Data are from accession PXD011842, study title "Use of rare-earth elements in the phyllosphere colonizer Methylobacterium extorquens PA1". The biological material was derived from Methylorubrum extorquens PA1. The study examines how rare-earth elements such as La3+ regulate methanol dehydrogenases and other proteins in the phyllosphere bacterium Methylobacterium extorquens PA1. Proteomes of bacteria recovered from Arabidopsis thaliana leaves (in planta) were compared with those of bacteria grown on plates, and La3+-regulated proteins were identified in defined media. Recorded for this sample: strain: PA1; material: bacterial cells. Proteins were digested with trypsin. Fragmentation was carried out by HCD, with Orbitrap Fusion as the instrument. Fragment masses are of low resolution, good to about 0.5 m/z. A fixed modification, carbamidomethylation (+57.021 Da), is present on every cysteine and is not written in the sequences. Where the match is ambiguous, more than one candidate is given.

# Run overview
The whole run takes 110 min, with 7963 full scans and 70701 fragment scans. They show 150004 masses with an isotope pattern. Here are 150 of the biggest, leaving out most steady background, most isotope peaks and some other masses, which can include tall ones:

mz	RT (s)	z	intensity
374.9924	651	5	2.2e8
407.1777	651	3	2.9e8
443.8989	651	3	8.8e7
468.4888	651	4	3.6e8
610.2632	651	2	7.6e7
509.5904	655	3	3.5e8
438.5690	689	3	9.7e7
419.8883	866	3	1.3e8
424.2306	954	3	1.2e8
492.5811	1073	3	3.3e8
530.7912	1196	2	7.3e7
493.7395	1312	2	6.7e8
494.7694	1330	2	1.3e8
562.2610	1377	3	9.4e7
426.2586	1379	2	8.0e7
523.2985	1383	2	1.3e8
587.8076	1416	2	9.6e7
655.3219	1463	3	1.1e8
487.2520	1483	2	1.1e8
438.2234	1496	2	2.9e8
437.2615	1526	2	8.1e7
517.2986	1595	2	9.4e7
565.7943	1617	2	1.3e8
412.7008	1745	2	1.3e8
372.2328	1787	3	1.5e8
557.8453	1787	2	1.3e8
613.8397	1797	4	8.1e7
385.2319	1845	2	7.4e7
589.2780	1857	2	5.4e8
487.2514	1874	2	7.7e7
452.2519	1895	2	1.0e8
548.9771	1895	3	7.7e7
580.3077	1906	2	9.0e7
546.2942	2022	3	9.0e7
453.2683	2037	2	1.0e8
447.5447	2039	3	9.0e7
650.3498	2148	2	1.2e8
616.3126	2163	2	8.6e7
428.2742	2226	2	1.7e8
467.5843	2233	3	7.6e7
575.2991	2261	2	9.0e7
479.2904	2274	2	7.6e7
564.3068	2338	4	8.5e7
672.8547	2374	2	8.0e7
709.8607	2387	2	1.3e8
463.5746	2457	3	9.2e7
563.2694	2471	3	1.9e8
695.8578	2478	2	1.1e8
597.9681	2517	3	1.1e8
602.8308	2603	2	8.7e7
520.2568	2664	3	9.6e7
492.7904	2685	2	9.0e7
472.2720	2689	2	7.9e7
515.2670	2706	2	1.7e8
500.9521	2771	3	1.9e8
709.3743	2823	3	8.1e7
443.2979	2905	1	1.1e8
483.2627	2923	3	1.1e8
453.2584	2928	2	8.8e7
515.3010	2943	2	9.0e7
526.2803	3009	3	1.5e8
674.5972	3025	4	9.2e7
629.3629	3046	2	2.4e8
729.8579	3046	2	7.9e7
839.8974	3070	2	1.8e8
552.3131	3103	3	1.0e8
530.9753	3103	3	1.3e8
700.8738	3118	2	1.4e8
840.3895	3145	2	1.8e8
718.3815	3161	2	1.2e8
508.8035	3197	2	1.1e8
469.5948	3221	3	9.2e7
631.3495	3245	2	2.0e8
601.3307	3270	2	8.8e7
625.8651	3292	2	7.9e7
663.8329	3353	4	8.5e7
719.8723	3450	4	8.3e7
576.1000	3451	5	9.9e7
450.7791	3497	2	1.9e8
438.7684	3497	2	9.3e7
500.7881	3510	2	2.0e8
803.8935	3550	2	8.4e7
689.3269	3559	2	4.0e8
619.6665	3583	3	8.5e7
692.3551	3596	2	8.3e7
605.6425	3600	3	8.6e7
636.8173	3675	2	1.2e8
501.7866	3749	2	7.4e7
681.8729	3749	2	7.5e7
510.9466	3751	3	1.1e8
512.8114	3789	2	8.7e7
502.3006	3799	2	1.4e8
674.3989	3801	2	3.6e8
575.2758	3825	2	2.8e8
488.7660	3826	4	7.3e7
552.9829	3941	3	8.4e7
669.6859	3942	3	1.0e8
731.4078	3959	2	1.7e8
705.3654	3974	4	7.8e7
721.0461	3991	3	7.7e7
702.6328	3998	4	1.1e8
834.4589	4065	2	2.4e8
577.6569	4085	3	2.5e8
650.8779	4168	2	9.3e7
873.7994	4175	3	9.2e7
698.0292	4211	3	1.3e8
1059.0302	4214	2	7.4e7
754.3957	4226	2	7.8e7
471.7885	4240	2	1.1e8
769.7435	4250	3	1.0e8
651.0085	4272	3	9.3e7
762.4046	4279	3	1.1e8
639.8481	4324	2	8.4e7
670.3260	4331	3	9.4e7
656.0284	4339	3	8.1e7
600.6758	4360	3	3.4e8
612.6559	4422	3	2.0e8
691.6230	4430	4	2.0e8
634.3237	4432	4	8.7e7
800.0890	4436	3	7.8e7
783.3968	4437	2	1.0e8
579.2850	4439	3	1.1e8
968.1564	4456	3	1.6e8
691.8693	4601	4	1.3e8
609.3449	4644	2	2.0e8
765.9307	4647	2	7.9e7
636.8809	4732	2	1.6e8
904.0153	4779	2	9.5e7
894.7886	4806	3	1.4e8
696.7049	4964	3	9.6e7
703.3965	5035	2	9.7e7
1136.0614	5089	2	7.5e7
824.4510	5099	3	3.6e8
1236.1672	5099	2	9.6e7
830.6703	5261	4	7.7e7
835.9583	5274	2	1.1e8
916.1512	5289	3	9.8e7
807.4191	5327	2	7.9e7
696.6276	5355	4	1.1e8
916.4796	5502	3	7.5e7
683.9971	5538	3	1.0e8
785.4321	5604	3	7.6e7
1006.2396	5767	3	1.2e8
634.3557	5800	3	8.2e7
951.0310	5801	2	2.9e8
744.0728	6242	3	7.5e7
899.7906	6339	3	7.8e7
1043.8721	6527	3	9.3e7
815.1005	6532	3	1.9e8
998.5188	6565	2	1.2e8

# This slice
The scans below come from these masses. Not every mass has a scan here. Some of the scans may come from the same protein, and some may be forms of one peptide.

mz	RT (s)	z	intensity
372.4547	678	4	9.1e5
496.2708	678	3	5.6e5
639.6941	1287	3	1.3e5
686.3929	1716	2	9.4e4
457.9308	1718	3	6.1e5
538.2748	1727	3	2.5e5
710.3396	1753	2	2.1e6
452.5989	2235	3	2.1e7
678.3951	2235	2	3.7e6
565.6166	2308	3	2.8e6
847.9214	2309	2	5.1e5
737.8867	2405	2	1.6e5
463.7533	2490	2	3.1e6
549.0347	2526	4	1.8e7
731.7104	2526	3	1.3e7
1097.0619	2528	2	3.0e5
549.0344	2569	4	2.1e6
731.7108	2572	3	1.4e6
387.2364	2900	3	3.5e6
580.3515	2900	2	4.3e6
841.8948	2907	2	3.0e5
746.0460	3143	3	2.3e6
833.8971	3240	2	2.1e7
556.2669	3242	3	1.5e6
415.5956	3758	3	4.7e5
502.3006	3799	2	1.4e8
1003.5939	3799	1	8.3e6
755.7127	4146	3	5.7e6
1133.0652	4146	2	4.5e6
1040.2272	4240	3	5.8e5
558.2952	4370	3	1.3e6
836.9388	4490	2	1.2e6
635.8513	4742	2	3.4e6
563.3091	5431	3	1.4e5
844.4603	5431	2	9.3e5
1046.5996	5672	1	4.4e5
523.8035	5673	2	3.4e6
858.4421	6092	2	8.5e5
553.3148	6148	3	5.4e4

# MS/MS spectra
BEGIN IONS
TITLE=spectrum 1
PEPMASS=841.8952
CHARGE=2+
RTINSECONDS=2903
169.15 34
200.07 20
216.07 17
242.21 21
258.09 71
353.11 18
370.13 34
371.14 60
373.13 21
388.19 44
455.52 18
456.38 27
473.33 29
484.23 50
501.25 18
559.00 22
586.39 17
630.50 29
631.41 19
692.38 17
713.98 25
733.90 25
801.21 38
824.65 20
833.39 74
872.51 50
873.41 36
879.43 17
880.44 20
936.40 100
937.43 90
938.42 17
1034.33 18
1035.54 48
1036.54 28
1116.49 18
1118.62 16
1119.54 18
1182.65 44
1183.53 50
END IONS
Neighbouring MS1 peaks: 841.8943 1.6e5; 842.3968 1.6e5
Peptide: QSTAIFVGGGDM(ox)AAGER
Confidence in the match: 0.90
Protein: Methylenetetrahydrofolate dehydrogenase (mtdA, A0A1P8QVR4, Methylorubrum extorquens)
Labelled peaks:
m/z 216.07: b2
m/z 370.13: b4-H2O
m/z 371.14: b4-NH3
m/z 388.19: b4
m/z 473.33: a5
m/z 484.23: b5-NH3
m/z 501.25: b5
m/z 630.50: b6-H2O
m/z 879.43: y9
m/z 936.40: y10
m/z 1035.54: y11
m/z 1036.54: y11 iso1
m/z 1182.65: y12

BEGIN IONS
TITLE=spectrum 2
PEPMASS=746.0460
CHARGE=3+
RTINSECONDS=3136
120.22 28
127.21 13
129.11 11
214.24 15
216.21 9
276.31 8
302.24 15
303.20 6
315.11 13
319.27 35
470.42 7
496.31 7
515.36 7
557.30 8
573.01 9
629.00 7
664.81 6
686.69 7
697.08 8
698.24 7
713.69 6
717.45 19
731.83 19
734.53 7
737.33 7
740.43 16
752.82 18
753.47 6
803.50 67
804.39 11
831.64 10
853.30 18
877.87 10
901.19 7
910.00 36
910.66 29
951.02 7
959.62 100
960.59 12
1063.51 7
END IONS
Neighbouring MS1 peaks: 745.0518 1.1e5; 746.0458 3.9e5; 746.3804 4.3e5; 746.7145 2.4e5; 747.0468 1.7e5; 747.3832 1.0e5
Peptide: (carb)-FKVNVTAAETADDASRAEAVK
Confidence in the match: 0.35
Protein: Methylenetetrahydrofolate dehydrogenase (mtdA, A0A1P8QVR4, Methylorubrum extorquens), if the peptide is right
Labelled peaks:
m/z 120.22: immonium F
m/z 129.11: y1-H2O
m/z 302.24: b2-NH3
m/z 319.27: b2
m/z 515.36: b4-NH3
m/z 717.45: y14^2
m/z 740.43: parent-H2O^3
m/z 752.82: y15^2
m/z 803.50: b7 or y16^2
m/z 831.64: y8
m/z 853.30: y17^2
m/z 901.19: y18-H2O^2
m/z 910.00: y18^2
m/z 959.62: y19^2

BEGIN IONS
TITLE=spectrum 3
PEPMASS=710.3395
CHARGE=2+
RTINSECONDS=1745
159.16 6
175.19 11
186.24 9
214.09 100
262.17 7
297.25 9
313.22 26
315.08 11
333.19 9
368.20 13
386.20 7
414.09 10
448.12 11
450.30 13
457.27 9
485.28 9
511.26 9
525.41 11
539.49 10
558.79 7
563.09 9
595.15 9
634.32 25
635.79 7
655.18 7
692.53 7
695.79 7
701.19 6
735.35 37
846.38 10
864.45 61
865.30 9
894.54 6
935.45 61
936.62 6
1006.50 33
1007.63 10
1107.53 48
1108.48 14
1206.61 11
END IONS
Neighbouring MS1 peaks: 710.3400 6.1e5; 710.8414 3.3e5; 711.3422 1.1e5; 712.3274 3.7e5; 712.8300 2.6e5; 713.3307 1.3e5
Peptide: VNVTAAETADDASR
Confidence in the match: 0.99
Protein: Methylenetetrahydrofolate dehydrogenase (mtdA, A0A1P8QVR4, Methylorubrum extorquens)
Labelled peaks:
m/z 175.19: y1
m/z 186.24: a2
m/z 214.09: b2
m/z 262.17: y2
m/z 313.22: b3
m/z 333.19: y3
m/z 368.20: y7^2
m/z 386.20: a4
m/z 448.12: y4
m/z 457.27: a5
m/z 485.28: b5
m/z 634.32: y6
m/z 735.35: y7
m/z 846.38: y8-H2O
m/z 864.45: y8
m/z 865.30: y8 iso1
m/z 935.45: y9
m/z 936.62: y9 iso1
m/z 1006.50: y10
m/z 1007.63: y10 iso1
m/z 1107.53: y11
m/z 1108.48: y11 iso1
m/z 1206.61: y12

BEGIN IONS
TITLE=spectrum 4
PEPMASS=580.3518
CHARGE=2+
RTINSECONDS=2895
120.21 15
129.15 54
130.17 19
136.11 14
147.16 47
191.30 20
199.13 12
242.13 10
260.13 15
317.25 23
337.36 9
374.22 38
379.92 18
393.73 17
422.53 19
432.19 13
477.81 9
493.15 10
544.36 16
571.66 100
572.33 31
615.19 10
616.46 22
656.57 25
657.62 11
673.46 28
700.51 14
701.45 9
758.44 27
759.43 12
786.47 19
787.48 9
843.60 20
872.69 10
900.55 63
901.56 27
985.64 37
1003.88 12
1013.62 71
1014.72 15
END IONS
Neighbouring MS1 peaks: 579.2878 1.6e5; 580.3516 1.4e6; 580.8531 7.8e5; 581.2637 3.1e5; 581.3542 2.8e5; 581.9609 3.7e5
Peptide: RAFGALGIGGLK
Confidence in the match: 0.99
Protein: Methylenetetrahydrofolate dehydrogenase (mtdA, A0A1P8QVR4, Methylorubrum extorquens)
Labelled peaks:
m/z 120.21: immonium F
m/z 129.15: a1
m/z 147.16: y1
m/z 242.13: y2-H2O
m/z 260.13: y2
m/z 317.25: y3
m/z 337.36: b7^2
m/z 374.22: y4
m/z 393.73: b8^2 or y9^2
m/z 432.19: b4
m/z 544.36: y6
m/z 571.66: parent-H2O^2
m/z 572.33: parent-NH3^2
m/z 616.46: b6
m/z 673.46: b7
m/z 786.47: b8
m/z 787.48: b8 iso1
m/z 843.60: b9
m/z 900.55: b10
m/z 901.56: b10 iso1
m/z 985.64: a11 or y11-H2O
m/z 1013.62: b11
m/z 1014.72: b11 iso1

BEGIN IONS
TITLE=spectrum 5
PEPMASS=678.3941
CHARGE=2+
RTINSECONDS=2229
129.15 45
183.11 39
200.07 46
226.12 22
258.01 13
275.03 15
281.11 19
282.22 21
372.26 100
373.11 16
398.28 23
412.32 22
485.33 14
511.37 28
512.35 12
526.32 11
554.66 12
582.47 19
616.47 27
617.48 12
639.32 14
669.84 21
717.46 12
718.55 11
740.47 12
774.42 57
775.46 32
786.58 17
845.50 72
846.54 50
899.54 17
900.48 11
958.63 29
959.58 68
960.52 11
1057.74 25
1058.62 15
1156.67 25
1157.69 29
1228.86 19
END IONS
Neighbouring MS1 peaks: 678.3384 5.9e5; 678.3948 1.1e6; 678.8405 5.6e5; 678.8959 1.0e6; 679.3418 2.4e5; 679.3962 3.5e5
Peptide: KAVVLAGTGPVGMR
Confidence in the match: 0.99
Protein: Methylenetetrahydrofolate dehydrogenase (mtdA, A0A1P8QVR4, Methylorubrum extorquens)
Labelled peaks:
m/z 183.11: b2-NH3
m/z 200.07: b2
m/z 281.11: b3-H2O
m/z 282.22: b3-NH3
m/z 398.28: b4
m/z 511.37: b5
m/z 512.35: b5 iso1
m/z 582.47: b6
m/z 616.47: y6
m/z 617.48: y6 iso1
m/z 639.32: b7
m/z 717.46: y7
m/z 740.47: b8
m/z 774.42: y8
m/z 775.46: y8 iso1
m/z 845.50: y9
m/z 846.54: y9 iso1
m/z 958.63: y10
m/z 1057.74: y11
m/z 1058.62: y11 iso1
m/z 1156.67: y12

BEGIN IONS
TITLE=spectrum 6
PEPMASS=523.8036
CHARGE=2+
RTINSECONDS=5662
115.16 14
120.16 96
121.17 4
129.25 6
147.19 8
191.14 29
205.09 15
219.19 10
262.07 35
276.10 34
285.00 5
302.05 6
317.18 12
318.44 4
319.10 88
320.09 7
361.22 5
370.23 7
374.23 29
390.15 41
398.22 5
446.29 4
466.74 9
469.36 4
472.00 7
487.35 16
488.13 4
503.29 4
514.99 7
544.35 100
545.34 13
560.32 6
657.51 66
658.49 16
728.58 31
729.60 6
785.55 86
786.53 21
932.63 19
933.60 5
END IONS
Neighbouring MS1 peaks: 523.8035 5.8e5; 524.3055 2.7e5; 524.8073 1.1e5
Against scan 4, the neutral mass is about 113.10 Da lighter. Recurring here: that scan's y1, y3, y4 and y6. Shifted by that mass: that scan's b4 to 319.10 (b3 here), b6 to 503.29 (b5 here), b7 to 560.32 (b6 here).
Peptide: (carb)-AFGALGIGGLK
Confidence in the match: 0.90
Protein: Methylenetetrahydrofolate dehydrogenase (mtdA, A0A1P8QVR4, Methylorubrum extorquens)
Labelled peaks:
m/z 115.16: b1
m/z 120.16: immonium F
m/z 129.25: y1-H2O
m/z 147.19: y1
m/z 262.07: b2
m/z 317.18: y3
m/z 319.10: b3
m/z 374.23: y4
m/z 390.15: b4
m/z 466.74: y10^2
m/z 469.36: y5-H2O
m/z 487.35: y5
m/z 503.29: b5
m/z 514.99: parent-H2O^2
m/z 544.35: y6
m/z 545.34: y6 iso1
m/z 560.32: b6
m/z 657.51: y7
m/z 658.49: y7 iso1
m/z 728.58: y8
m/z 729.60: y8 iso1
m/z 785.55: y9
m/z 786.53: y9 iso1
m/z 932.63: y10
m/z 933.60: y10 iso1

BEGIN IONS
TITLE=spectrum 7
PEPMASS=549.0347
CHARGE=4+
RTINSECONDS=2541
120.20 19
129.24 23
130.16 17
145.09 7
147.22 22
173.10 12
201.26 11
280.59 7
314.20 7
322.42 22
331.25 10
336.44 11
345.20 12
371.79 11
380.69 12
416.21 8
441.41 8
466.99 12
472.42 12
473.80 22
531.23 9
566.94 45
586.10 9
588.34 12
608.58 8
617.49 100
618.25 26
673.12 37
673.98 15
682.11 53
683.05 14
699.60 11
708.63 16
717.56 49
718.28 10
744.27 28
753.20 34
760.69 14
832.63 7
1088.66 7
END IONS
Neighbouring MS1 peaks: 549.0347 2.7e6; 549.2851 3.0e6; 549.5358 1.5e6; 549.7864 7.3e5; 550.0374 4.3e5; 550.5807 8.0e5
Peptide: FKVNVTAAETADDASRAEAVK
Confidence in the match: 0.99
Protein: Methylenetetrahydrofolate dehydrogenase (mtdA, A0A1P8QVR4, Methylorubrum extorquens)
Labelled peaks:
m/z 120.20: immonium F
m/z 129.24: y1-H2O
m/z 147.22: y1
m/z 345.20: b6^2
m/z 380.69: b7^2 or y7^2
m/z 416.21: b8^2 or y8^2
m/z 472.42: b4-NH3
m/z 473.80: y9^2
m/z 531.23: y10^2 or b10^2
m/z 566.94: y11^2 or b11^2
m/z 588.34: b5
m/z 608.58: y12-H2O^2
m/z 617.49: y12^2
m/z 682.11: y13^2 or b13^2
m/z 708.63: b14-H2O^2 or y14-H2O^2
m/z 717.56: y14^2 or b14^2
m/z 753.20: y15^2
m/z 760.69: y7 or b7

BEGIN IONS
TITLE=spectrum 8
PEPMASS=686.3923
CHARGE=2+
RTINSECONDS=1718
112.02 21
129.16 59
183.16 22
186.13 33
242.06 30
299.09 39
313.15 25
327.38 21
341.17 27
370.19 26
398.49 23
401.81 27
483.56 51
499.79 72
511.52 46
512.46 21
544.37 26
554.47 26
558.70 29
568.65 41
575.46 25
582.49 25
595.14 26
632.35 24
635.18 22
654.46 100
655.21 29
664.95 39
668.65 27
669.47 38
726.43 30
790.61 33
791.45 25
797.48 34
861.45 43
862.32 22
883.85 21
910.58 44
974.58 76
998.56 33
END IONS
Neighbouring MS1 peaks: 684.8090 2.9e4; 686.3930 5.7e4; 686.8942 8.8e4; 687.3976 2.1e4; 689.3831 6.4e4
Against scan 5, the neutral mass is about 16.00 Da heavier. Shared peaks include that scan's b4, b5 and b6. Moved by the same mass: that scan's y6 to 632.35, y8 to 790.61, y9 to 861.45, y10 to 974.58.
Peptide: KAVVLAGTGPVGM(ox)R
Confidence in the match: 0.90
Protein: Methylenetetrahydrofolate dehydrogenase (mtdA, A0A1P8QVR4, Methylorubrum extorquens)
Labelled peaks:
m/z 183.16: b2-NH3
m/z 299.09: b3
m/z 370.19: a4
m/z 398.49: b4
m/z 511.52: b5
m/z 512.46: b5 iso1
m/z 554.47: a6
m/z 575.46: y5
m/z 582.49: b6
m/z 632.35: y6
m/z 790.61: y8
m/z 797.48: b9
m/z 861.45: y9
m/z 862.32: y9 iso1
m/z 974.58: y10

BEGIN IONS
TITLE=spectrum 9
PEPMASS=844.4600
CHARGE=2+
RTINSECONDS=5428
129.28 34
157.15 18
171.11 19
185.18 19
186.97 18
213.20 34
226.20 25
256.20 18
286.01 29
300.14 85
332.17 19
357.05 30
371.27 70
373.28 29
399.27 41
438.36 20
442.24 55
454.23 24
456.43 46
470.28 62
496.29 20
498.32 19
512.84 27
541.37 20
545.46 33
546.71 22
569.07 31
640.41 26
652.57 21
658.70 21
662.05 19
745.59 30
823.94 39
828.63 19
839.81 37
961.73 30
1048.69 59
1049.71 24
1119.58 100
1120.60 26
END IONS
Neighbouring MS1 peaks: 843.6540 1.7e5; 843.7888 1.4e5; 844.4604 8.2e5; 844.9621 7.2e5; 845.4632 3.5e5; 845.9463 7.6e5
Peptide: ADIVAVASDTSLGDLLK
Confidence in the match: 0.99
Protein: HlyC/CorC family of transporters with CBS domains (TK0001_2527, A0A2N9AP93, Methylorubrum extorquens)
Labelled peaks:
m/z 129.28: y1-H2O
m/z 186.97: b2
m/z 300.14: b3
m/z 371.27: a4
m/z 373.28: y3
m/z 399.27: b4
m/z 442.24: a5
m/z 470.28: b5
m/z 541.37: a6
m/z 545.46: y5
m/z 569.07: b6
m/z 640.41: b7
m/z 658.70: y6
m/z 745.59: y7
m/z 828.63: y8-H2O
m/z 961.73: y9
m/z 1048.69: y10
m/z 1049.71: y10 iso1
m/z 1119.58: y11
m/z 1120.60: y11 iso1

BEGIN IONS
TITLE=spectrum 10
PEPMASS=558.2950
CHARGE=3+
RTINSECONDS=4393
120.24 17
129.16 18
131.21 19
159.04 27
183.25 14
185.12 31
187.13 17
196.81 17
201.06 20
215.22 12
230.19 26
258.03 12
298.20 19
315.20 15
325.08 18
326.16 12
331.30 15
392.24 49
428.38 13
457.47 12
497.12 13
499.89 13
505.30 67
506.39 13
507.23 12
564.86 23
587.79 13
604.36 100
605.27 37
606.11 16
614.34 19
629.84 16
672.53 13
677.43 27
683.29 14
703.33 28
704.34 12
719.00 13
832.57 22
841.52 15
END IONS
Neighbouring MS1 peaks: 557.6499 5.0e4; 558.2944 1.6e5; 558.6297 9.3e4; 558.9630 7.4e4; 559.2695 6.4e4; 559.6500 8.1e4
Peptide: SAALLAGEGAEVVLCGR
Confidence in the match: 0.90
Protein: Methylenetetrahydrofolate dehydrogenase (mtdA, A0A1P8QVR4, Methylorubrum extorquens)
Labelled peaks:
m/z 131.21: a2
m/z 159.04: b2
m/z 196.81: y3^2
m/z 230.19: b3
m/z 392.24: y3
m/z 428.38: a5
m/z 505.30: y4
m/z 506.39: y4 iso1
m/z 564.86: y11-H2O^2
m/z 604.36: y5
m/z 605.27: y5 iso1
m/z 703.33: y6
m/z 704.34: y6 iso1
m/z 832.57: y7
m/z 841.52: b10

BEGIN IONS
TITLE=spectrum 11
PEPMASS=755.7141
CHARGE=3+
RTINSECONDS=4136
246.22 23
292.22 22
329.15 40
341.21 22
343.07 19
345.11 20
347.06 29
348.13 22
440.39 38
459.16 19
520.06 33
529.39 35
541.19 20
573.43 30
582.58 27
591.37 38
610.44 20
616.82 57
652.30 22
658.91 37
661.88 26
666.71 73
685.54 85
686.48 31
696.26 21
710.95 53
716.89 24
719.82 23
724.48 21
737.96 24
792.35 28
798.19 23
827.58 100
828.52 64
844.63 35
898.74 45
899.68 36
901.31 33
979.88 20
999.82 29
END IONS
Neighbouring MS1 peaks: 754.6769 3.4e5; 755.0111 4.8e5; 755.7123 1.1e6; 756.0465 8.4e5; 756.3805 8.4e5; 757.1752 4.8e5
Peptide: VSCMLDSNGSNTTAAAGVALVVK
Confidence in the match: 0.90
Protein: Methylenetetrahydrofolate dehydrogenase (mtdA, A0A1P8QVR4, Methylorubrum extorquens)
Labelled peaks:
m/z 246.22: y2
m/z 329.15: b3-H2O
m/z 347.06: b3
m/z 440.39: y4-H2O
m/z 529.39: y5
m/z 591.37: b5
m/z 610.44: y6-H2O
m/z 685.54: y7
m/z 686.48: y7 iso1
m/z 710.95: b14-H2O^2
m/z 719.82: b14^2
m/z 827.58: y9
m/z 828.52: y9 iso1
m/z 898.74: y10
m/z 999.82: y11

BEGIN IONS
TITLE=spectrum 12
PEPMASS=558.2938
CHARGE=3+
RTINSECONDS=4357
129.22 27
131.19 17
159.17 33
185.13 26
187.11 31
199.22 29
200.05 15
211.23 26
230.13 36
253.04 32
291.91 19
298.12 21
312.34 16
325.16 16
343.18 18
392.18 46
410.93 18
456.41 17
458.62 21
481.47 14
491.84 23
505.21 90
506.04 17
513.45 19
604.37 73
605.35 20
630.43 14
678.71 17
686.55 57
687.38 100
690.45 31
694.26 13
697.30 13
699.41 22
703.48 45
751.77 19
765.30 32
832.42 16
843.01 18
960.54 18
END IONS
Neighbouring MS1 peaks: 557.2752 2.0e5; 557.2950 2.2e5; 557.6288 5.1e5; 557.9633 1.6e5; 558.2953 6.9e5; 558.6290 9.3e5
Same precursor as scan 10. Recurring here: that scan's b2, b3, y3, y4, y5, y6 and y7.
Peptide: SAALLAGEGAEVVLCGR
Confidence in the match: 0.99
Protein: Methylenetetrahydrofolate dehydrogenase (mtdA, A0A1P8QVR4, Methylorubrum extorquens)
Labelled peaks:
m/z 131.19: a2
m/z 159.17: b2
m/z 230.13: b3
m/z 325.16: b4-H2O
m/z 343.18: b4
m/z 392.18: y3
m/z 456.41: b5
m/z 505.21: y4
m/z 506.04: y4 iso1
m/z 604.37: y5
m/z 605.35: y5 iso1
m/z 703.48: y6
m/z 832.42: y7
m/z 960.54: y9

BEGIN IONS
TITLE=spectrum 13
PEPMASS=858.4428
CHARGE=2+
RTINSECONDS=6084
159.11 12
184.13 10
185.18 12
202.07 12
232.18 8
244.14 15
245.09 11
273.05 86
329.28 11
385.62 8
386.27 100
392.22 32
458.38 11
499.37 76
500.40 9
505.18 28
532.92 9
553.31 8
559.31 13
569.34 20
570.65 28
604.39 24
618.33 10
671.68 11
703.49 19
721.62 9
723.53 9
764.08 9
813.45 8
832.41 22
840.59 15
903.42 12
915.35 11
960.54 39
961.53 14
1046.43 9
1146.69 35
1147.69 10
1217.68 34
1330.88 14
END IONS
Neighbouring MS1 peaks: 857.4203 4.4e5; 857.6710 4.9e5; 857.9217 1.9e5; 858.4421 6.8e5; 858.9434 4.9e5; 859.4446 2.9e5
Relative to scan 10, the neutral mass is about 43.01 Da heavier. The peaks in common include scan 10's y3, y4, y5, y6 and y7. Shifted by that mass: that scan's b2 to 202.07, b3 to 273.05.
Peptide: (carb)-SAALLAGEGAEVVLCGR
Confidence in the match: 0.90
Protein: Methylenetetrahydrofolate dehydrogenase (mtdA, A0A1P8QVR4, Methylorubrum extorquens)
Labelled peaks:
m/z 184.13: b2-H2O
m/z 202.07: b2
m/z 232.18: y2
m/z 273.05: b3
m/z 386.27: b4
m/z 392.22: y3
m/z 499.37: b5
m/z 500.40: b5 iso1
m/z 505.18: y4
m/z 553.31: b6-NH3
m/z 604.39: y5
m/z 703.49: y6
m/z 813.45: b9
m/z 832.41: y7
m/z 903.42: y8
m/z 960.54: y9
m/z 961.53: y9 iso1
m/z 1146.69: y11
m/z 1147.69: y11 iso1
m/z 1217.68: y12
m/z 1330.88: y13

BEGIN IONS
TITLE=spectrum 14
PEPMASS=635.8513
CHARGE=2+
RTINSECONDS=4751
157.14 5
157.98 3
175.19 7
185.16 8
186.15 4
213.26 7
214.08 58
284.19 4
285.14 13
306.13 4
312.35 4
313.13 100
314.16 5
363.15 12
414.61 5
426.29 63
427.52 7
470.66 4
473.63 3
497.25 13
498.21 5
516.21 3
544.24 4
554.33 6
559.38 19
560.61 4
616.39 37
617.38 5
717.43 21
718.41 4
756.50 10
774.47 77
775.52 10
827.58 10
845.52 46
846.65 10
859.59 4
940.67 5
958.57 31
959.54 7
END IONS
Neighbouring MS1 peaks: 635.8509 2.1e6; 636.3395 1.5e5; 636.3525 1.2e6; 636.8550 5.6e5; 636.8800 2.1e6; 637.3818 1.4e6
Relative to scan 5, this peptide measures about 85.09 Da lighter. The peaks in common include that scan's y6, y7, y8, y9 and y10. Moved by the same mass: scan 5's b4 to 313.13 (b3 here), b5 to 426.29 (b4 here), b6 to 497.25 (b5 here), b7 to 554.33 (b6 here).
Peptide: (carb)-AVVLAGTGPVGMR
Confidence in the match: 0.90
Protein: Methylenetetrahydrofolate dehydrogenase (mtdA, A0A1P8QVR4, Methylorubrum extorquens)
Labelled peaks:
m/z 157.14: y1-H2O
m/z 175.19: y1
m/z 214.08: b2
m/z 285.14: a3
m/z 306.13: y2
m/z 313.13: b3
m/z 363.15: y3
m/z 426.29: b4
m/z 497.25: b5
m/z 498.21: b5 iso1
m/z 554.33: b6
m/z 559.38: y5
m/z 616.39: y6
m/z 617.38: y6 iso1
m/z 717.43: y7
m/z 718.41: y7 iso1
m/z 756.50: y8-H2O
m/z 774.47: y8
m/z 775.52: y8 iso1
m/z 845.52: y9
m/z 846.65: y9 iso1
m/z 940.67: y10-H2O
m/z 958.57: y10
m/z 959.54: y10 iso1

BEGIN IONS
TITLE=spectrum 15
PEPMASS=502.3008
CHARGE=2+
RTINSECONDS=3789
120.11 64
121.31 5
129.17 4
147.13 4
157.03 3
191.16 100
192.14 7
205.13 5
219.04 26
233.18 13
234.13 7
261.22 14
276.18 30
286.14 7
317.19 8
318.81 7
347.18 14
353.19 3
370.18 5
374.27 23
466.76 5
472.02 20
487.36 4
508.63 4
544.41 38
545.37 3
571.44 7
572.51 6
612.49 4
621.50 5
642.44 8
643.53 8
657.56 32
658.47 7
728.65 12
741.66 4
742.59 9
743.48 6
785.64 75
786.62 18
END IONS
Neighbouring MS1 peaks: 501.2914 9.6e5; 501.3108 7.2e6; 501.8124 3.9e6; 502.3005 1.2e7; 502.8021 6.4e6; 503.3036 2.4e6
Relative to scan 6, this peptide measures about 43.01 Da lighter. Recurring here: scan 6's y1, y3, y4, y5, y6, y7, y8 and y9. Moved by the same mass: that scan's b2 to 219.04, b3 to 276.18, b4 to 347.18.
Peptide: AFGALGIGGLK
Confidence in the match: 0.99
Protein: Methylenetetrahydrofolate dehydrogenase (mtdA, A0A1P8QVR4, Methylorubrum extorquens)
Labelled peaks:
m/z 120.11: immonium F
m/z 129.17: y1-H2O
m/z 147.13: y1
m/z 191.16: a2
m/z 219.04: b2
m/z 276.18: b3
m/z 317.19: y3
m/z 347.18: b4
m/z 374.27: y4
m/z 487.36: y5
m/z 544.41: y6
m/z 545.37: y6 iso1
m/z 612.49: b7-H2O
m/z 657.56: y7
m/z 658.47: y7 iso1
m/z 728.65: y8
m/z 785.64: y9
m/z 786.62: y9 iso1

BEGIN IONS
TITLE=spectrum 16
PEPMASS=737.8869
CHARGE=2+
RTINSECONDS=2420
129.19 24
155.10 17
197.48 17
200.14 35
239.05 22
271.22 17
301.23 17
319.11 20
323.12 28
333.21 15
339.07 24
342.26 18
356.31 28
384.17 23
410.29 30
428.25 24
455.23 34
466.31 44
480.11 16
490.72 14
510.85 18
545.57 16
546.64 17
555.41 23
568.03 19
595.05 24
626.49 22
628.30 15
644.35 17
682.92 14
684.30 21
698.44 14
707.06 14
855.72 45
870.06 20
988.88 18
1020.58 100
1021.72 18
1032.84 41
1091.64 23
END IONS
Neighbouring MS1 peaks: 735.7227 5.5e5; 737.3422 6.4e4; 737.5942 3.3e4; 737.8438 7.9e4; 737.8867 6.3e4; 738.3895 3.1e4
Peptide: GAALAAPAADAEPPPR
Confidence in the match: 0.90
Protein: HlyC/CorC family of transporters with CBS domains (TK0001_2527, A0A2N9AP93, Methylorubrum extorquens)
Labelled peaks:
m/z 129.19: b2
m/z 200.14: b3
m/z 356.31: a5
m/z 384.17: b5
m/z 455.23: b6
m/z 466.31: y4
m/z 510.85: y10^2
m/z 546.64: y11^2
m/z 1020.58: y10
m/z 1021.72: y10 iso1
m/z 1091.64: y11

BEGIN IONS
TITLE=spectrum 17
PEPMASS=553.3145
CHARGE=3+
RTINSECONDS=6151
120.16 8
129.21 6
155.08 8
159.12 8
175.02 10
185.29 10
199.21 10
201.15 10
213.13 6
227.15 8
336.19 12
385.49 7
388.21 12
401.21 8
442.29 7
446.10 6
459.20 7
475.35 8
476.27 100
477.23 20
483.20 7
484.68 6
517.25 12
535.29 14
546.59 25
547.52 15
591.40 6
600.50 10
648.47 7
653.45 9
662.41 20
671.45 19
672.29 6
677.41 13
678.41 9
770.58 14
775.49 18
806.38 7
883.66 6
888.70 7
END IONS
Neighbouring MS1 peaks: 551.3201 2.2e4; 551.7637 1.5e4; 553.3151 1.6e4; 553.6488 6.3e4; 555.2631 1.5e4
Peptide: TGASALVAVLLADPGFR
Confidence in the match: 0.99
Protein: Acid phosphatase (TK0001_4431, A0A2N9AUP6, Methylorubrum extorquens)
Labelled peaks:
m/z 120.16: immonium F
m/z 159.12: b2
m/z 336.19: b8^2
m/z 388.21: b5
m/z 442.29: b10^2
m/z 476.27: y4
m/z 477.23: y4 iso1
m/z 591.40: y5
m/z 600.50: b7
m/z 653.45: b8-H2O
m/z 662.41: y6
m/z 671.45: b8 or y13^2
m/z 770.58: b9
m/z 775.49: y7
m/z 883.66: b10
m/z 888.70: y8

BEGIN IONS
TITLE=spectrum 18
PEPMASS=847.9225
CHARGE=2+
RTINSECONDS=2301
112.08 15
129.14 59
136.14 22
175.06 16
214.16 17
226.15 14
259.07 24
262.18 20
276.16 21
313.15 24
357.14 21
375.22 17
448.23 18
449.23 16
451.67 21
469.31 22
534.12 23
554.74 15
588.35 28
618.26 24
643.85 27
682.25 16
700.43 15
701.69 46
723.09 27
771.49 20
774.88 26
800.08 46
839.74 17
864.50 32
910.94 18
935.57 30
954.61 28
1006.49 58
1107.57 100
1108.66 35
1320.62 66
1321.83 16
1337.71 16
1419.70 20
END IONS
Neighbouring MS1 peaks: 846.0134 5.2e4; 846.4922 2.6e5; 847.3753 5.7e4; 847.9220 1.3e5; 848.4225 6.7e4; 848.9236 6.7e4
Against scan 3, this peptide measures about 275.17 Da heavier. Shared peaks include scan 3's y1, y2, y4, y8, y9, y10 and y11. Shifted by that mass: that scan's b3 to 588.35 (b5 here).
Peptide: FKVNVTAAETADDASR
Confidence in the match: 0.99
Protein: Methylenetetrahydrofolate dehydrogenase (mtdA, A0A1P8QVR4, Methylorubrum extorquens)
Labelled peaks:
m/z 175.06: y1
m/z 259.07: b2-NH3
m/z 262.18: y2
m/z 276.16: b2
m/z 357.14: b3-H2O
m/z 375.22: b3
m/z 448.23: y4
m/z 554.74: y11^2
m/z 588.35: b5
m/z 774.88: y15^2
m/z 864.50: y8
m/z 935.57: y9
m/z 1006.49: y10
m/z 1107.57: y11
m/z 1108.66: y11 iso1
m/z 1320.62: y13
m/z 1419.70: y14

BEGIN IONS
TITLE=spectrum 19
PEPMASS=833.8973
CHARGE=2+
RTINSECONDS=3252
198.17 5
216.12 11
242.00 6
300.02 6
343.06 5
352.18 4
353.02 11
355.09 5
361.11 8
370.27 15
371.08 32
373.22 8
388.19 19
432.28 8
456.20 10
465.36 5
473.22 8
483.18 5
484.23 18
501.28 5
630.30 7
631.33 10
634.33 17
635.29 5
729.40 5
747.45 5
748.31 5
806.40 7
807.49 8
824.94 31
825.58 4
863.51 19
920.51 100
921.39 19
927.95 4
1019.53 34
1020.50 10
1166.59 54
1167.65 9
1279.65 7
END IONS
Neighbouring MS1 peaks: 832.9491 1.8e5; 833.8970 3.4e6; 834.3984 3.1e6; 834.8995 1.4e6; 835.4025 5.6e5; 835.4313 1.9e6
Against scan 1, the neutral mass is about 16.00 Da lighter. Shared peaks include that scan's b2, b4 and b5. Shifted by that mass: scan 1's y9 to 863.51, y10 to 920.51, y11 to 1019.53, y12 to 1166.59.
Peptide: QSTAIFVGGGDMAAGER
Confidence in the match: 0.99
Protein: Methylenetetrahydrofolate dehydrogenase (mtdA, A0A1P8QVR4, Methylorubrum extorquens)
Labelled peaks:
m/z 198.17: b2-H2O
m/z 216.12: b2
m/z 300.02: b3-NH3
m/z 361.11: y3
m/z 370.27: b4-H2O
m/z 371.08: b4-NH3
m/z 388.19: b4
m/z 432.28: y4
m/z 473.22: a5
m/z 483.18: b5-H2O
m/z 484.23: b5-NH3
m/z 501.28: b5
m/z 630.30: b6-H2O
m/z 631.33: b6-NH3
m/z 634.33: y6
m/z 635.29: y6 iso1
m/z 729.40: b7-H2O
m/z 747.45: b7
m/z 806.40: y8
m/z 824.94: parent-H2O^2
m/z 863.51: y9
m/z 920.51: y10
m/z 921.39: y10 iso1
m/z 1019.53: y11
m/z 1020.50: y11 iso1
m/z 1166.59: y12
m/z 1167.65: y12 iso1
m/z 1279.65: y13

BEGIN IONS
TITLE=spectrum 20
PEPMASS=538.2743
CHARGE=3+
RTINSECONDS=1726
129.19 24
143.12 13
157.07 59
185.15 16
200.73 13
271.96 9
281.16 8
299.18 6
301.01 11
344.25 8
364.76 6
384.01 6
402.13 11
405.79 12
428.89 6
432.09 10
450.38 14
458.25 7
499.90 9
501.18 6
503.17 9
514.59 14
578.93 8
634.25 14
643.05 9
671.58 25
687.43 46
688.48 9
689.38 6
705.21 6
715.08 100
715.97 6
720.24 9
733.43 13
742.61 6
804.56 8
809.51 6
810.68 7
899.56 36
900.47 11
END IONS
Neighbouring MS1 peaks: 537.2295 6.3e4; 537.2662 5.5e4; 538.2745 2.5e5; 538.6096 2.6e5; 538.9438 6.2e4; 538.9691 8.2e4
Peptide: ALSGEGAKPDPALCAR
Confidence in the match: 0.99
Protein: Acid phosphatase (TK0001_4431, A0A2N9AUP6, Methylorubrum extorquens)
Labelled peaks:
m/z 157.07: a2 or y1-H2O
m/z 185.15: b2
m/z 271.96: b3
m/z 344.25: y6^2
m/z 450.38: y8^2
m/z 458.25: b5
m/z 501.18: y4-H2O
m/z 514.59: y9^2 or y15^3
m/z 643.05: y12^2
m/z 671.58: y13^2
m/z 687.43: y6
m/z 688.48: y6 iso1
m/z 715.08: y14^2
m/z 720.24: b15^2
m/z 899.56: y8
m/z 900.47: y8 iso1

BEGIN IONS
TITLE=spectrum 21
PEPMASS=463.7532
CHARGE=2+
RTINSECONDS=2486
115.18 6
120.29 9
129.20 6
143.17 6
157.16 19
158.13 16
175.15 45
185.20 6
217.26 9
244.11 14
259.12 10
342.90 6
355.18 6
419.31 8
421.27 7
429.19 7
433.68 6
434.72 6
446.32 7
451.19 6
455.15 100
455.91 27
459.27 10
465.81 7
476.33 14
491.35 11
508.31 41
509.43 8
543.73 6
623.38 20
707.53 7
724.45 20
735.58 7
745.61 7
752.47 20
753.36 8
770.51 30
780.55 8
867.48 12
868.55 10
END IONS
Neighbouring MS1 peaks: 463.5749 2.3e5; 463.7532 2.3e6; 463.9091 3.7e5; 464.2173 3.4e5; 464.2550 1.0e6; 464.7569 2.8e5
Peptide: RFFGPFR
Confidence in the match: 0.99
Protein: Methylenetetrahydrofolate dehydrogenase (mtdA, A0A1P8QVR4, Methylorubrum extorquens)
Labelled peaks:
m/z 120.29: immonium F
m/z 129.20: a1
m/z 157.16: y1-H2O
m/z 175.15: y1
m/z 419.31: y3
m/z 451.19: b3
m/z 455.15: parent-H2O^2
m/z 459.27: y4-NH3
m/z 476.33: y4
m/z 491.35: b4-NH3
m/z 508.31: b4
m/z 509.43: b4 iso1
m/z 623.38: y5
m/z 724.45: a6
m/z 752.47: b6
m/z 753.36: b6 iso1
m/z 770.51: y6

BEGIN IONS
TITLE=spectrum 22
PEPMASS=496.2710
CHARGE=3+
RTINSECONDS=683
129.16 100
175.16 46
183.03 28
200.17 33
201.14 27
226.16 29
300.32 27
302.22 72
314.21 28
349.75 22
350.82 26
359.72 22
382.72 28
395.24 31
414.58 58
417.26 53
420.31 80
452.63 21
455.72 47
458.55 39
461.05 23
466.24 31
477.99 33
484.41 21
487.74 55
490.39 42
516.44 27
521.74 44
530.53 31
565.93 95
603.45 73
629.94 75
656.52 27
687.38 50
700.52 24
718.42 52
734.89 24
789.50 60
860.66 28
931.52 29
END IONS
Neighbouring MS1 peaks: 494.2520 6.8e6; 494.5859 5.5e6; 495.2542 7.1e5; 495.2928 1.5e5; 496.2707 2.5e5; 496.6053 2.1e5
Peptide: LDKAQAAADSVNKR
Confidence in the match: 0.99
Protein: Methylenetetrahydrofolate dehydrogenase (mtdA, A0A1P8QVR4, Methylorubrum extorquens)
Labelled peaks:
m/z 175.16: y1
m/z 302.22: y5^2
m/z 314.21: b6^2
m/z 349.75: b7^2
m/z 359.72: y6^2
m/z 395.24: y7^2
m/z 417.26: y3
m/z 420.31: y12^3
m/z 466.24: y9^2
m/z 490.39: parent-H2O^3
m/z 516.44: y4
m/z 530.53: y10^2
m/z 565.93: y11^2
m/z 603.45: y5
m/z 629.94: y12^2
m/z 687.38: y13^2
m/z 718.42: y6
m/z 789.50: y7
m/z 931.52: y9

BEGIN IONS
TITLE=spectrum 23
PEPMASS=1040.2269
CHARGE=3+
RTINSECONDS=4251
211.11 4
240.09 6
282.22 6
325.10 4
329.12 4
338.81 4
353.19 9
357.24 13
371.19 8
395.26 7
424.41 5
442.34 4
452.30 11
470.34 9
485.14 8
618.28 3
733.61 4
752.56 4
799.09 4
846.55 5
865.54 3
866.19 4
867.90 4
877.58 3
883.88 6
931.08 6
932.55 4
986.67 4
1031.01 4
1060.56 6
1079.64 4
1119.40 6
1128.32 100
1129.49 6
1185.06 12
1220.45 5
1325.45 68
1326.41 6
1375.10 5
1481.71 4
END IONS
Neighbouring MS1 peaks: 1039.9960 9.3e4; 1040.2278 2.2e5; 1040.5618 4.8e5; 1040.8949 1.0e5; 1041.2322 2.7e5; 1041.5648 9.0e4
Peptide: IGTVVPLALPPPRPAAPQAPDTDAAQAAEAGR
Confidence in the match: 0.90
Protein: HlyC/CorC family of transporters with CBS domains (TK0001_2527, A0A2N9AP93, Methylorubrum extorquens)
Labelled peaks:
m/z 353.19: b4-H2O
m/z 371.19: b4
m/z 442.34: a5
m/z 452.30: b5-H2O
m/z 470.34: b5
m/z 485.14: y5-H2O
m/z 733.61: b8-H2O
m/z 752.56: y23^3
m/z 846.55: b9-H2O
m/z 1031.01: y21^2
m/z 1060.56: y11
m/z 1079.64: y22^2
m/z 1128.32: y23^2
m/z 1185.06: y24^2
m/z 1220.45: y25^2
m/z 1325.45: y27^2
m/z 1375.10: y28^2

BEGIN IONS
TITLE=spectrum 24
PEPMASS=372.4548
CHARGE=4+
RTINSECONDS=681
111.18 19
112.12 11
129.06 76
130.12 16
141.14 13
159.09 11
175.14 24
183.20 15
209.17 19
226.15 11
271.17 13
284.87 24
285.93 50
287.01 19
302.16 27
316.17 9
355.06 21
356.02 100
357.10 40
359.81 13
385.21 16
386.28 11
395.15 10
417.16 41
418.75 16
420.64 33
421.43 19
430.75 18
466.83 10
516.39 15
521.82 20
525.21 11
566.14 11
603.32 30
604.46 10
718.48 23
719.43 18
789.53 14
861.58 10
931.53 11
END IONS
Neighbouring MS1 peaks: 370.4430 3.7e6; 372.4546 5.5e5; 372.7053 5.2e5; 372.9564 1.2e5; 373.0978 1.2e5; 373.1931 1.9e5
The same neutral mass as scan 22, at another charge and at about the same time. The peaks in common include scan 22's y5^2, y6, y6^2, y7, y7^2, y9, y11^2 and y12^3.
Peptide: LDKAQAAADSVNKR
Confidence in the match: 0.99
Protein: Methylenetetrahydrofolate dehydrogenase (mtdA, A0A1P8QVR4, Methylorubrum extorquens)
Labelled peaks:
m/z 175.14: y1
m/z 209.17: y3^2
m/z 302.16: y5^2
m/z 359.81: y6^2
m/z 385.21: b8^2
m/z 395.15: y7^2
m/z 417.16: y3
m/z 420.64: y12^3
m/z 430.75: y8^2
m/z 516.39: y4
m/z 566.14: y11^2
m/z 603.32: y5
m/z 604.46: y5 iso1
m/z 718.48: y6
m/z 789.53: y7
m/z 931.53: y9

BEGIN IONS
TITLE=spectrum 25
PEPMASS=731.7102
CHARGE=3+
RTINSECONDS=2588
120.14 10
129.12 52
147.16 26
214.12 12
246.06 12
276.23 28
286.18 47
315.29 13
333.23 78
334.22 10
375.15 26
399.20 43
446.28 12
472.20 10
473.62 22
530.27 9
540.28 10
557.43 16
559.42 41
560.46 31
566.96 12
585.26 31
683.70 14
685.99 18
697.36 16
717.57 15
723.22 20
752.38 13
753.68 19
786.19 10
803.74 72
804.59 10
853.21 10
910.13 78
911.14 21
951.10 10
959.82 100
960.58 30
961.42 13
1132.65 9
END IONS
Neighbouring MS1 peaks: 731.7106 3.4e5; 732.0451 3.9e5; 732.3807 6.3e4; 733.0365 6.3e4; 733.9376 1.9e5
Relative to scan 18, the neutral mass is about 498.28 Da heavier. Shared peaks include that scan's b2 and b3. Moved by the same mass, divided by the ion's charge: scan 18's y11^2 to 803.74 (y16^2 here).
Peptide: FKVNVTAAETADDASRAEAVK
Confidence in the match: 0.99
Protein: Methylenetetrahydrofolate dehydrogenase (mtdA, A0A1P8QVR4, Methylorubrum extorquens)
Labelled peaks:
m/z 120.14: immonium F
m/z 129.12: y1-H2O
m/z 147.16: y1
m/z 246.06: y2
m/z 276.23: b2
m/z 375.15: b3
m/z 446.28: y4
m/z 566.96: y11^2 or b11^2
m/z 717.57: y14^2 or b14^2
m/z 803.74: y16^2
m/z 853.21: y17^2
m/z 910.13: y18^2
m/z 959.82: y19^2
m/z 1132.65: b11 or y11

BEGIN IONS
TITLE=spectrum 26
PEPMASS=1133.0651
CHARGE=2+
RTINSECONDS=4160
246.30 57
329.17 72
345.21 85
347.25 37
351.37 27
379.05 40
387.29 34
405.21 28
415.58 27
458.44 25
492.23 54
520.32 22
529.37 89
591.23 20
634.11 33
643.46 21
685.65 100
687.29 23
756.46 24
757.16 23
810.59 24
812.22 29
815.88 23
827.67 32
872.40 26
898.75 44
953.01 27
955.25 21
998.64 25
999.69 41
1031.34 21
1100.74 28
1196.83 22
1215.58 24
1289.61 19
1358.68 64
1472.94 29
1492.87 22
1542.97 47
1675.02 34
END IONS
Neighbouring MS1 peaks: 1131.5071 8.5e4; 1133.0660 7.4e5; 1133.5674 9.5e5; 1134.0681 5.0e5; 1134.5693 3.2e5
The same neutral mass as scan 11, at another charge and at about the same time. Shared peaks include that scan's b3, b5, y2, y5, y7, y9, y10 and y11.
Peptide: VSCMLDSNGSNTTAAAGVALVVK
Confidence in the match: 0.99
Protein: Methylenetetrahydrofolate dehydrogenase (mtdA, A0A1P8QVR4, Methylorubrum extorquens)
Labelled peaks:
m/z 246.30: y2
m/z 329.17: b3-H2O
m/z 345.21: y3
m/z 347.25: b3
m/z 458.44: y4
m/z 529.37: y5
m/z 591.23: b5
m/z 685.65: y7
m/z 756.46: y8
m/z 810.59: y9-NH3
m/z 827.67: y9
m/z 898.75: y10
m/z 999.69: y11
m/z 1031.34: y21-H2O^2
m/z 1100.74: y12
m/z 1196.83: y13-H2O
m/z 1358.68: y15
m/z 1472.94: y16
m/z 1675.02: y18

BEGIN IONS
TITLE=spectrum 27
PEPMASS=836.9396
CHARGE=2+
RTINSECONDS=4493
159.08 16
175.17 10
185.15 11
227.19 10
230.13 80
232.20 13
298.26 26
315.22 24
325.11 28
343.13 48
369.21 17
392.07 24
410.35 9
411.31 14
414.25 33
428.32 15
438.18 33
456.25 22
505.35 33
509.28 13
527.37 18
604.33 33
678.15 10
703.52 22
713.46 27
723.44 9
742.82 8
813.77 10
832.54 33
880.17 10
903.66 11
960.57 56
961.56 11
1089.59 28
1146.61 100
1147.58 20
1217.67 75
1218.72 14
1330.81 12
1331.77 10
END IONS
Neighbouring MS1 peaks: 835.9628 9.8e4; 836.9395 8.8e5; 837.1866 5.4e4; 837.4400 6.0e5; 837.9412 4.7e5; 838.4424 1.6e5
The same neutral mass as scan 10, at another charge, but 2 min later. Shared peaks include that scan's b2, b3, y4, y5, y6 and y7.
Peptide: SAALLAGEGAEVVLCGR
Confidence in the match: 0.99
Protein: Methylenetetrahydrofolate dehydrogenase (mtdA, A0A1P8QVR4, Methylorubrum extorquens)
Labelled peaks:
m/z 159.08: b2
m/z 175.17: y1
m/z 230.13: b3
m/z 232.20: y2
m/z 315.22: a4
m/z 325.11: b4-H2O
m/z 343.13: b4
m/z 428.32: a5
m/z 438.18: b5-H2O
m/z 456.25: b5
m/z 505.35: y4
m/z 509.28: b6-H2O
m/z 527.37: b6
m/z 604.33: y5
m/z 703.52: y6
m/z 713.46: b8
m/z 832.54: y7
m/z 903.66: y8
m/z 960.57: y9
m/z 961.56: y9 iso1
m/z 1089.59: y10
m/z 1146.61: y11
m/z 1147.58: y11 iso1
m/z 1217.67: y12
m/z 1218.72: y12 iso1
m/z 1330.81: y13
m/z 1331.77: y13 iso1

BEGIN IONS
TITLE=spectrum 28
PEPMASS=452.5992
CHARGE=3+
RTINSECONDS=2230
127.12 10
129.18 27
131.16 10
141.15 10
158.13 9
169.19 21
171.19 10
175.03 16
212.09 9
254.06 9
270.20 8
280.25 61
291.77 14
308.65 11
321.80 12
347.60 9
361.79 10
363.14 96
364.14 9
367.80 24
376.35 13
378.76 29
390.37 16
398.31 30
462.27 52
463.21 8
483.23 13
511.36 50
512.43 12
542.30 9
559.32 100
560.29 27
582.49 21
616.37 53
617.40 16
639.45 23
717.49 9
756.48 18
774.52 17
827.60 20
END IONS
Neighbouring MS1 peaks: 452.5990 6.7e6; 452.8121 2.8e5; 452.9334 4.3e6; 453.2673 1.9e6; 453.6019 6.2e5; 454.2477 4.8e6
The same neutral mass as scan 5, at another charge and at about the same time. Shared peaks include scan 5's b4, b5, b7, y6, y7 and y8.
Peptide: KAVVLAGTGPVGMR
Confidence in the match: 0.99
Protein: Methylenetetrahydrofolate dehydrogenase (mtdA, A0A1P8QVR4, Methylorubrum extorquens)
Labelled peaks:
m/z 158.13: y1-NH3
m/z 175.03: y1
m/z 280.25: y5^2
m/z 291.77: b6^2
m/z 308.65: y6^2
m/z 361.79: b8-H2O^2
m/z 363.14: y3
m/z 364.14: y3 iso1
m/z 378.76: y8-H2O^2
m/z 390.37: b9-H2O^2
m/z 398.31: b4
m/z 462.27: y4
m/z 463.21: y4 iso1
m/z 511.36: b5
m/z 512.43: b5 iso1
m/z 542.30: y5-NH3
m/z 559.32: y5
m/z 560.29: y5 iso1
m/z 582.49: b6 or b13-H2O^2
m/z 616.37: y6
m/z 617.40: y6 iso1
m/z 639.45: b7
m/z 717.49: y7
m/z 774.52: y8

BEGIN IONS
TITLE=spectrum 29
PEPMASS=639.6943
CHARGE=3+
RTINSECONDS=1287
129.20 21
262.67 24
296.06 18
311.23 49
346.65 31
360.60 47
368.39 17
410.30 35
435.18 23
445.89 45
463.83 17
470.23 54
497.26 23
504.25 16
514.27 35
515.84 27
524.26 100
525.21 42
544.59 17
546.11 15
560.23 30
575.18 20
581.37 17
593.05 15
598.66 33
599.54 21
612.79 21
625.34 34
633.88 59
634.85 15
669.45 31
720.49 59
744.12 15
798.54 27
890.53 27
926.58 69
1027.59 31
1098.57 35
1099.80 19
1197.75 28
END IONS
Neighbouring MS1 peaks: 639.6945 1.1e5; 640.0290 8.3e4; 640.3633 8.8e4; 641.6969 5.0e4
Peptide: RAAPQPVVATGAEAKPTPR
Confidence in the match: 0.99
Protein: HlyC/CorC family of transporters with CBS domains (TK0001_2527, A0A2N9AP93, Methylorubrum extorquens)
Labelled peaks:
m/z 129.20: a1
m/z 262.67: b5^2
m/z 311.23: b6^2
m/z 410.30: b8^2
m/z 445.89: b9^2
m/z 463.83: y9^2
m/z 470.23: y4
m/z 514.27: y10^2
m/z 515.84: b11-H2O^2 or b16^3
m/z 524.26: b5
m/z 525.21: b5 iso1
m/z 560.23: b12^2
m/z 581.37: y5-NH3
m/z 633.88: parent-H2O^3
m/z 669.45: y6
m/z 720.49: b7
m/z 798.54: y7
m/z 890.53: b9
m/z 926.58: y9
m/z 1027.59: y10
m/z 1098.57: y11
m/z 1197.75: y12

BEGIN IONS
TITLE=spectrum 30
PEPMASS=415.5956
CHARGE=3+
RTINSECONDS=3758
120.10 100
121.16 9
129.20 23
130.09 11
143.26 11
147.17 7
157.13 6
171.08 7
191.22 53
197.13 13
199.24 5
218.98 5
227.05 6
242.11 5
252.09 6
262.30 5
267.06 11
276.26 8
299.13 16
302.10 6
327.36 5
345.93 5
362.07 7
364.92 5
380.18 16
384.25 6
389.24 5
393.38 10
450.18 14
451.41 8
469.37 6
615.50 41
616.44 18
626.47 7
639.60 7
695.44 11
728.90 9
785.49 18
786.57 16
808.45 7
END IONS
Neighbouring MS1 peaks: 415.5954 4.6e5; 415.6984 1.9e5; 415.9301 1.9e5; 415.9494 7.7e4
Relative to scan 15, this peptide measures about 241.18 Da heavier. Recurring here: that scan's b2, b3 and y1. Shifted by that mass: scan 15's y4 to 615.50 (y6 here), y6 to 785.49 (y8 here).
Peptide: AFGALGIGGLKLK
Confidence in the match: 0.99
Protein: Methylenetetrahydrofolate dehydrogenase (mtdA, A0A1P8QVR4, Methylorubrum extorquens)
Labelled peaks:
m/z 120.10: immonium F
m/z 129.20: y1-H2O
m/z 147.17: y1
m/z 191.22: a2
m/z 218.98: b2
m/z 276.26: b3
m/z 364.92: y7^2
m/z 393.38: y8^2
m/z 450.18: y9^2
m/z 615.50: y6
m/z 616.44: y6 iso1
m/z 785.49: y8

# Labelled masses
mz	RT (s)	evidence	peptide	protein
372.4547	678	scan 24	LDKAQAAADSVNKR	mtdA
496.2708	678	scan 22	LDKAQAAADSVNKR	mtdA
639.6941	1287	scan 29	RAAPQPVVATGAEAKPTPR	HlyC/CorC family of transporters with CBS domains (A0A2N9AP93)
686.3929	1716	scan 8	KAVVLAGTGPVGM(ox)R	mtdA
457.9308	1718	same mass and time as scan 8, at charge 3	KAVVLAGTGPVGM(ox)R	mtdA
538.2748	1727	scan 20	ALSGEGAKPDPALCAR	Acid phosphatase (A0A2N9AUP6)
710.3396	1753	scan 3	VNVTAAETADDASR	mtdA
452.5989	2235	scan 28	KAVVLAGTGPVGMR	mtdA
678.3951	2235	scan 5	KAVVLAGTGPVGMR	mtdA
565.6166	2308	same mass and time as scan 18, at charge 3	FKVNVTAAETADDASR	mtdA
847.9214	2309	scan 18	FKVNVTAAETADDASR	mtdA
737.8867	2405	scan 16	GAALAAPAADAEPPPR	HlyC/CorC family of transporters with CBS domains (A0A2N9AP93)
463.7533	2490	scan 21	RFFGPFR	mtdA
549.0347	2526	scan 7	FKVNVTAAETADDASRAEAVK	mtdA
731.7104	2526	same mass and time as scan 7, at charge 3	FKVNVTAAETADDASRAEAVK	mtdA
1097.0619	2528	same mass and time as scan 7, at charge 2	FKVNVTAAETADDASRAEAVK	mtdA
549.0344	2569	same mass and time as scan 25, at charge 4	FKVNVTAAETADDASRAEAVK	mtdA
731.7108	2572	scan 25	FKVNVTAAETADDASRAEAVK	mtdA
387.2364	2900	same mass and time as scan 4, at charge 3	RAFGALGIGGLK	mtdA
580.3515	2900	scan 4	RAFGALGIGGLK	mtdA
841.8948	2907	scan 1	QSTAIFVGGGDM(ox)AAGER	mtdA
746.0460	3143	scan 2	(carb)-FKVNVTAAETADDASRAEAVK (only a guess)	mtdA, if the peptide is right
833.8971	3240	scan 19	QSTAIFVGGGDMAAGER	mtdA
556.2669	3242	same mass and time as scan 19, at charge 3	QSTAIFVGGGDMAAGER	mtdA
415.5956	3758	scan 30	AFGALGIGGLKLK	mtdA
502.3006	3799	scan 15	AFGALGIGGLK	mtdA
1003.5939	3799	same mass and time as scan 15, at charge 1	AFGALGIGGLK	mtdA
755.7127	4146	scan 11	VSCMLDSNGSNTTAAAGVALVVK	mtdA
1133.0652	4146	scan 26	VSCMLDSNGSNTTAAAGVALVVK	mtdA
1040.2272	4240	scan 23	IGTVVPLALPPPRPAAPQAPDTDAAQAAEAGR	HlyC/CorC family of transporters with CBS domains (A0A2N9AP93)
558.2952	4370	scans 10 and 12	SAALLAGEGAEVVLCGR	mtdA
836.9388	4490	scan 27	SAALLAGEGAEVVLCGR	mtdA
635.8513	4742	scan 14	(carb)-AVVLAGTGPVGMR	mtdA
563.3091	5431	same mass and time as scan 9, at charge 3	ADIVAVASDTSLGDLLK	HlyC/CorC family of transporters with CBS domains (A0A2N9AP93)
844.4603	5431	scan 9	ADIVAVASDTSLGDLLK	HlyC/CorC family of transporters with CBS domains (A0A2N9AP93)
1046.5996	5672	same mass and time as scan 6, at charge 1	(carb)-AFGALGIGGLK	mtdA
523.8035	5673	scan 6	(carb)-AFGALGIGGLK	mtdA
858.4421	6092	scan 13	(carb)-SAALLAGEGAEVVLCGR	mtdA
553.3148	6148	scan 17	TGASALVAVLLADPGFR	Acid phosphatase (A0A2N9AUP6)

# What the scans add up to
- Scans 1, 3, 4, 5, 6, 7, 8, 10, 11, 12, 13, 14, 15, 18, 19, 21, 22, 24, 25, 26, 27, 28 and 30: 13 peptides of Methylenetetrahydrofolate dehydrogenase (mtdA, A0A1P8QVR4, Methylorubrum extorquens). These scans cover residues 59-75, 83-112, 122-152, 154-188 and 245-258 of its 288 residues. Scan 2 may belong here too.
- Scans 9, 16, 23 and 29: 4 peptides of HlyC/CorC family of transporters with CBS domains (TK0001_2527, A0A2N9AP93, Methylorubrum extorquens). These scans cover residues 8-23, 87-103, 146-164 and 351-382 of its 382 residues.
- Scans 17 and 20: 2 peptides of Acid phosphatase (TK0001_4431, A0A2N9AUP6, Methylorubrum extorquens). These scans cover residues 238-254 and 267-282 of its 292 residues.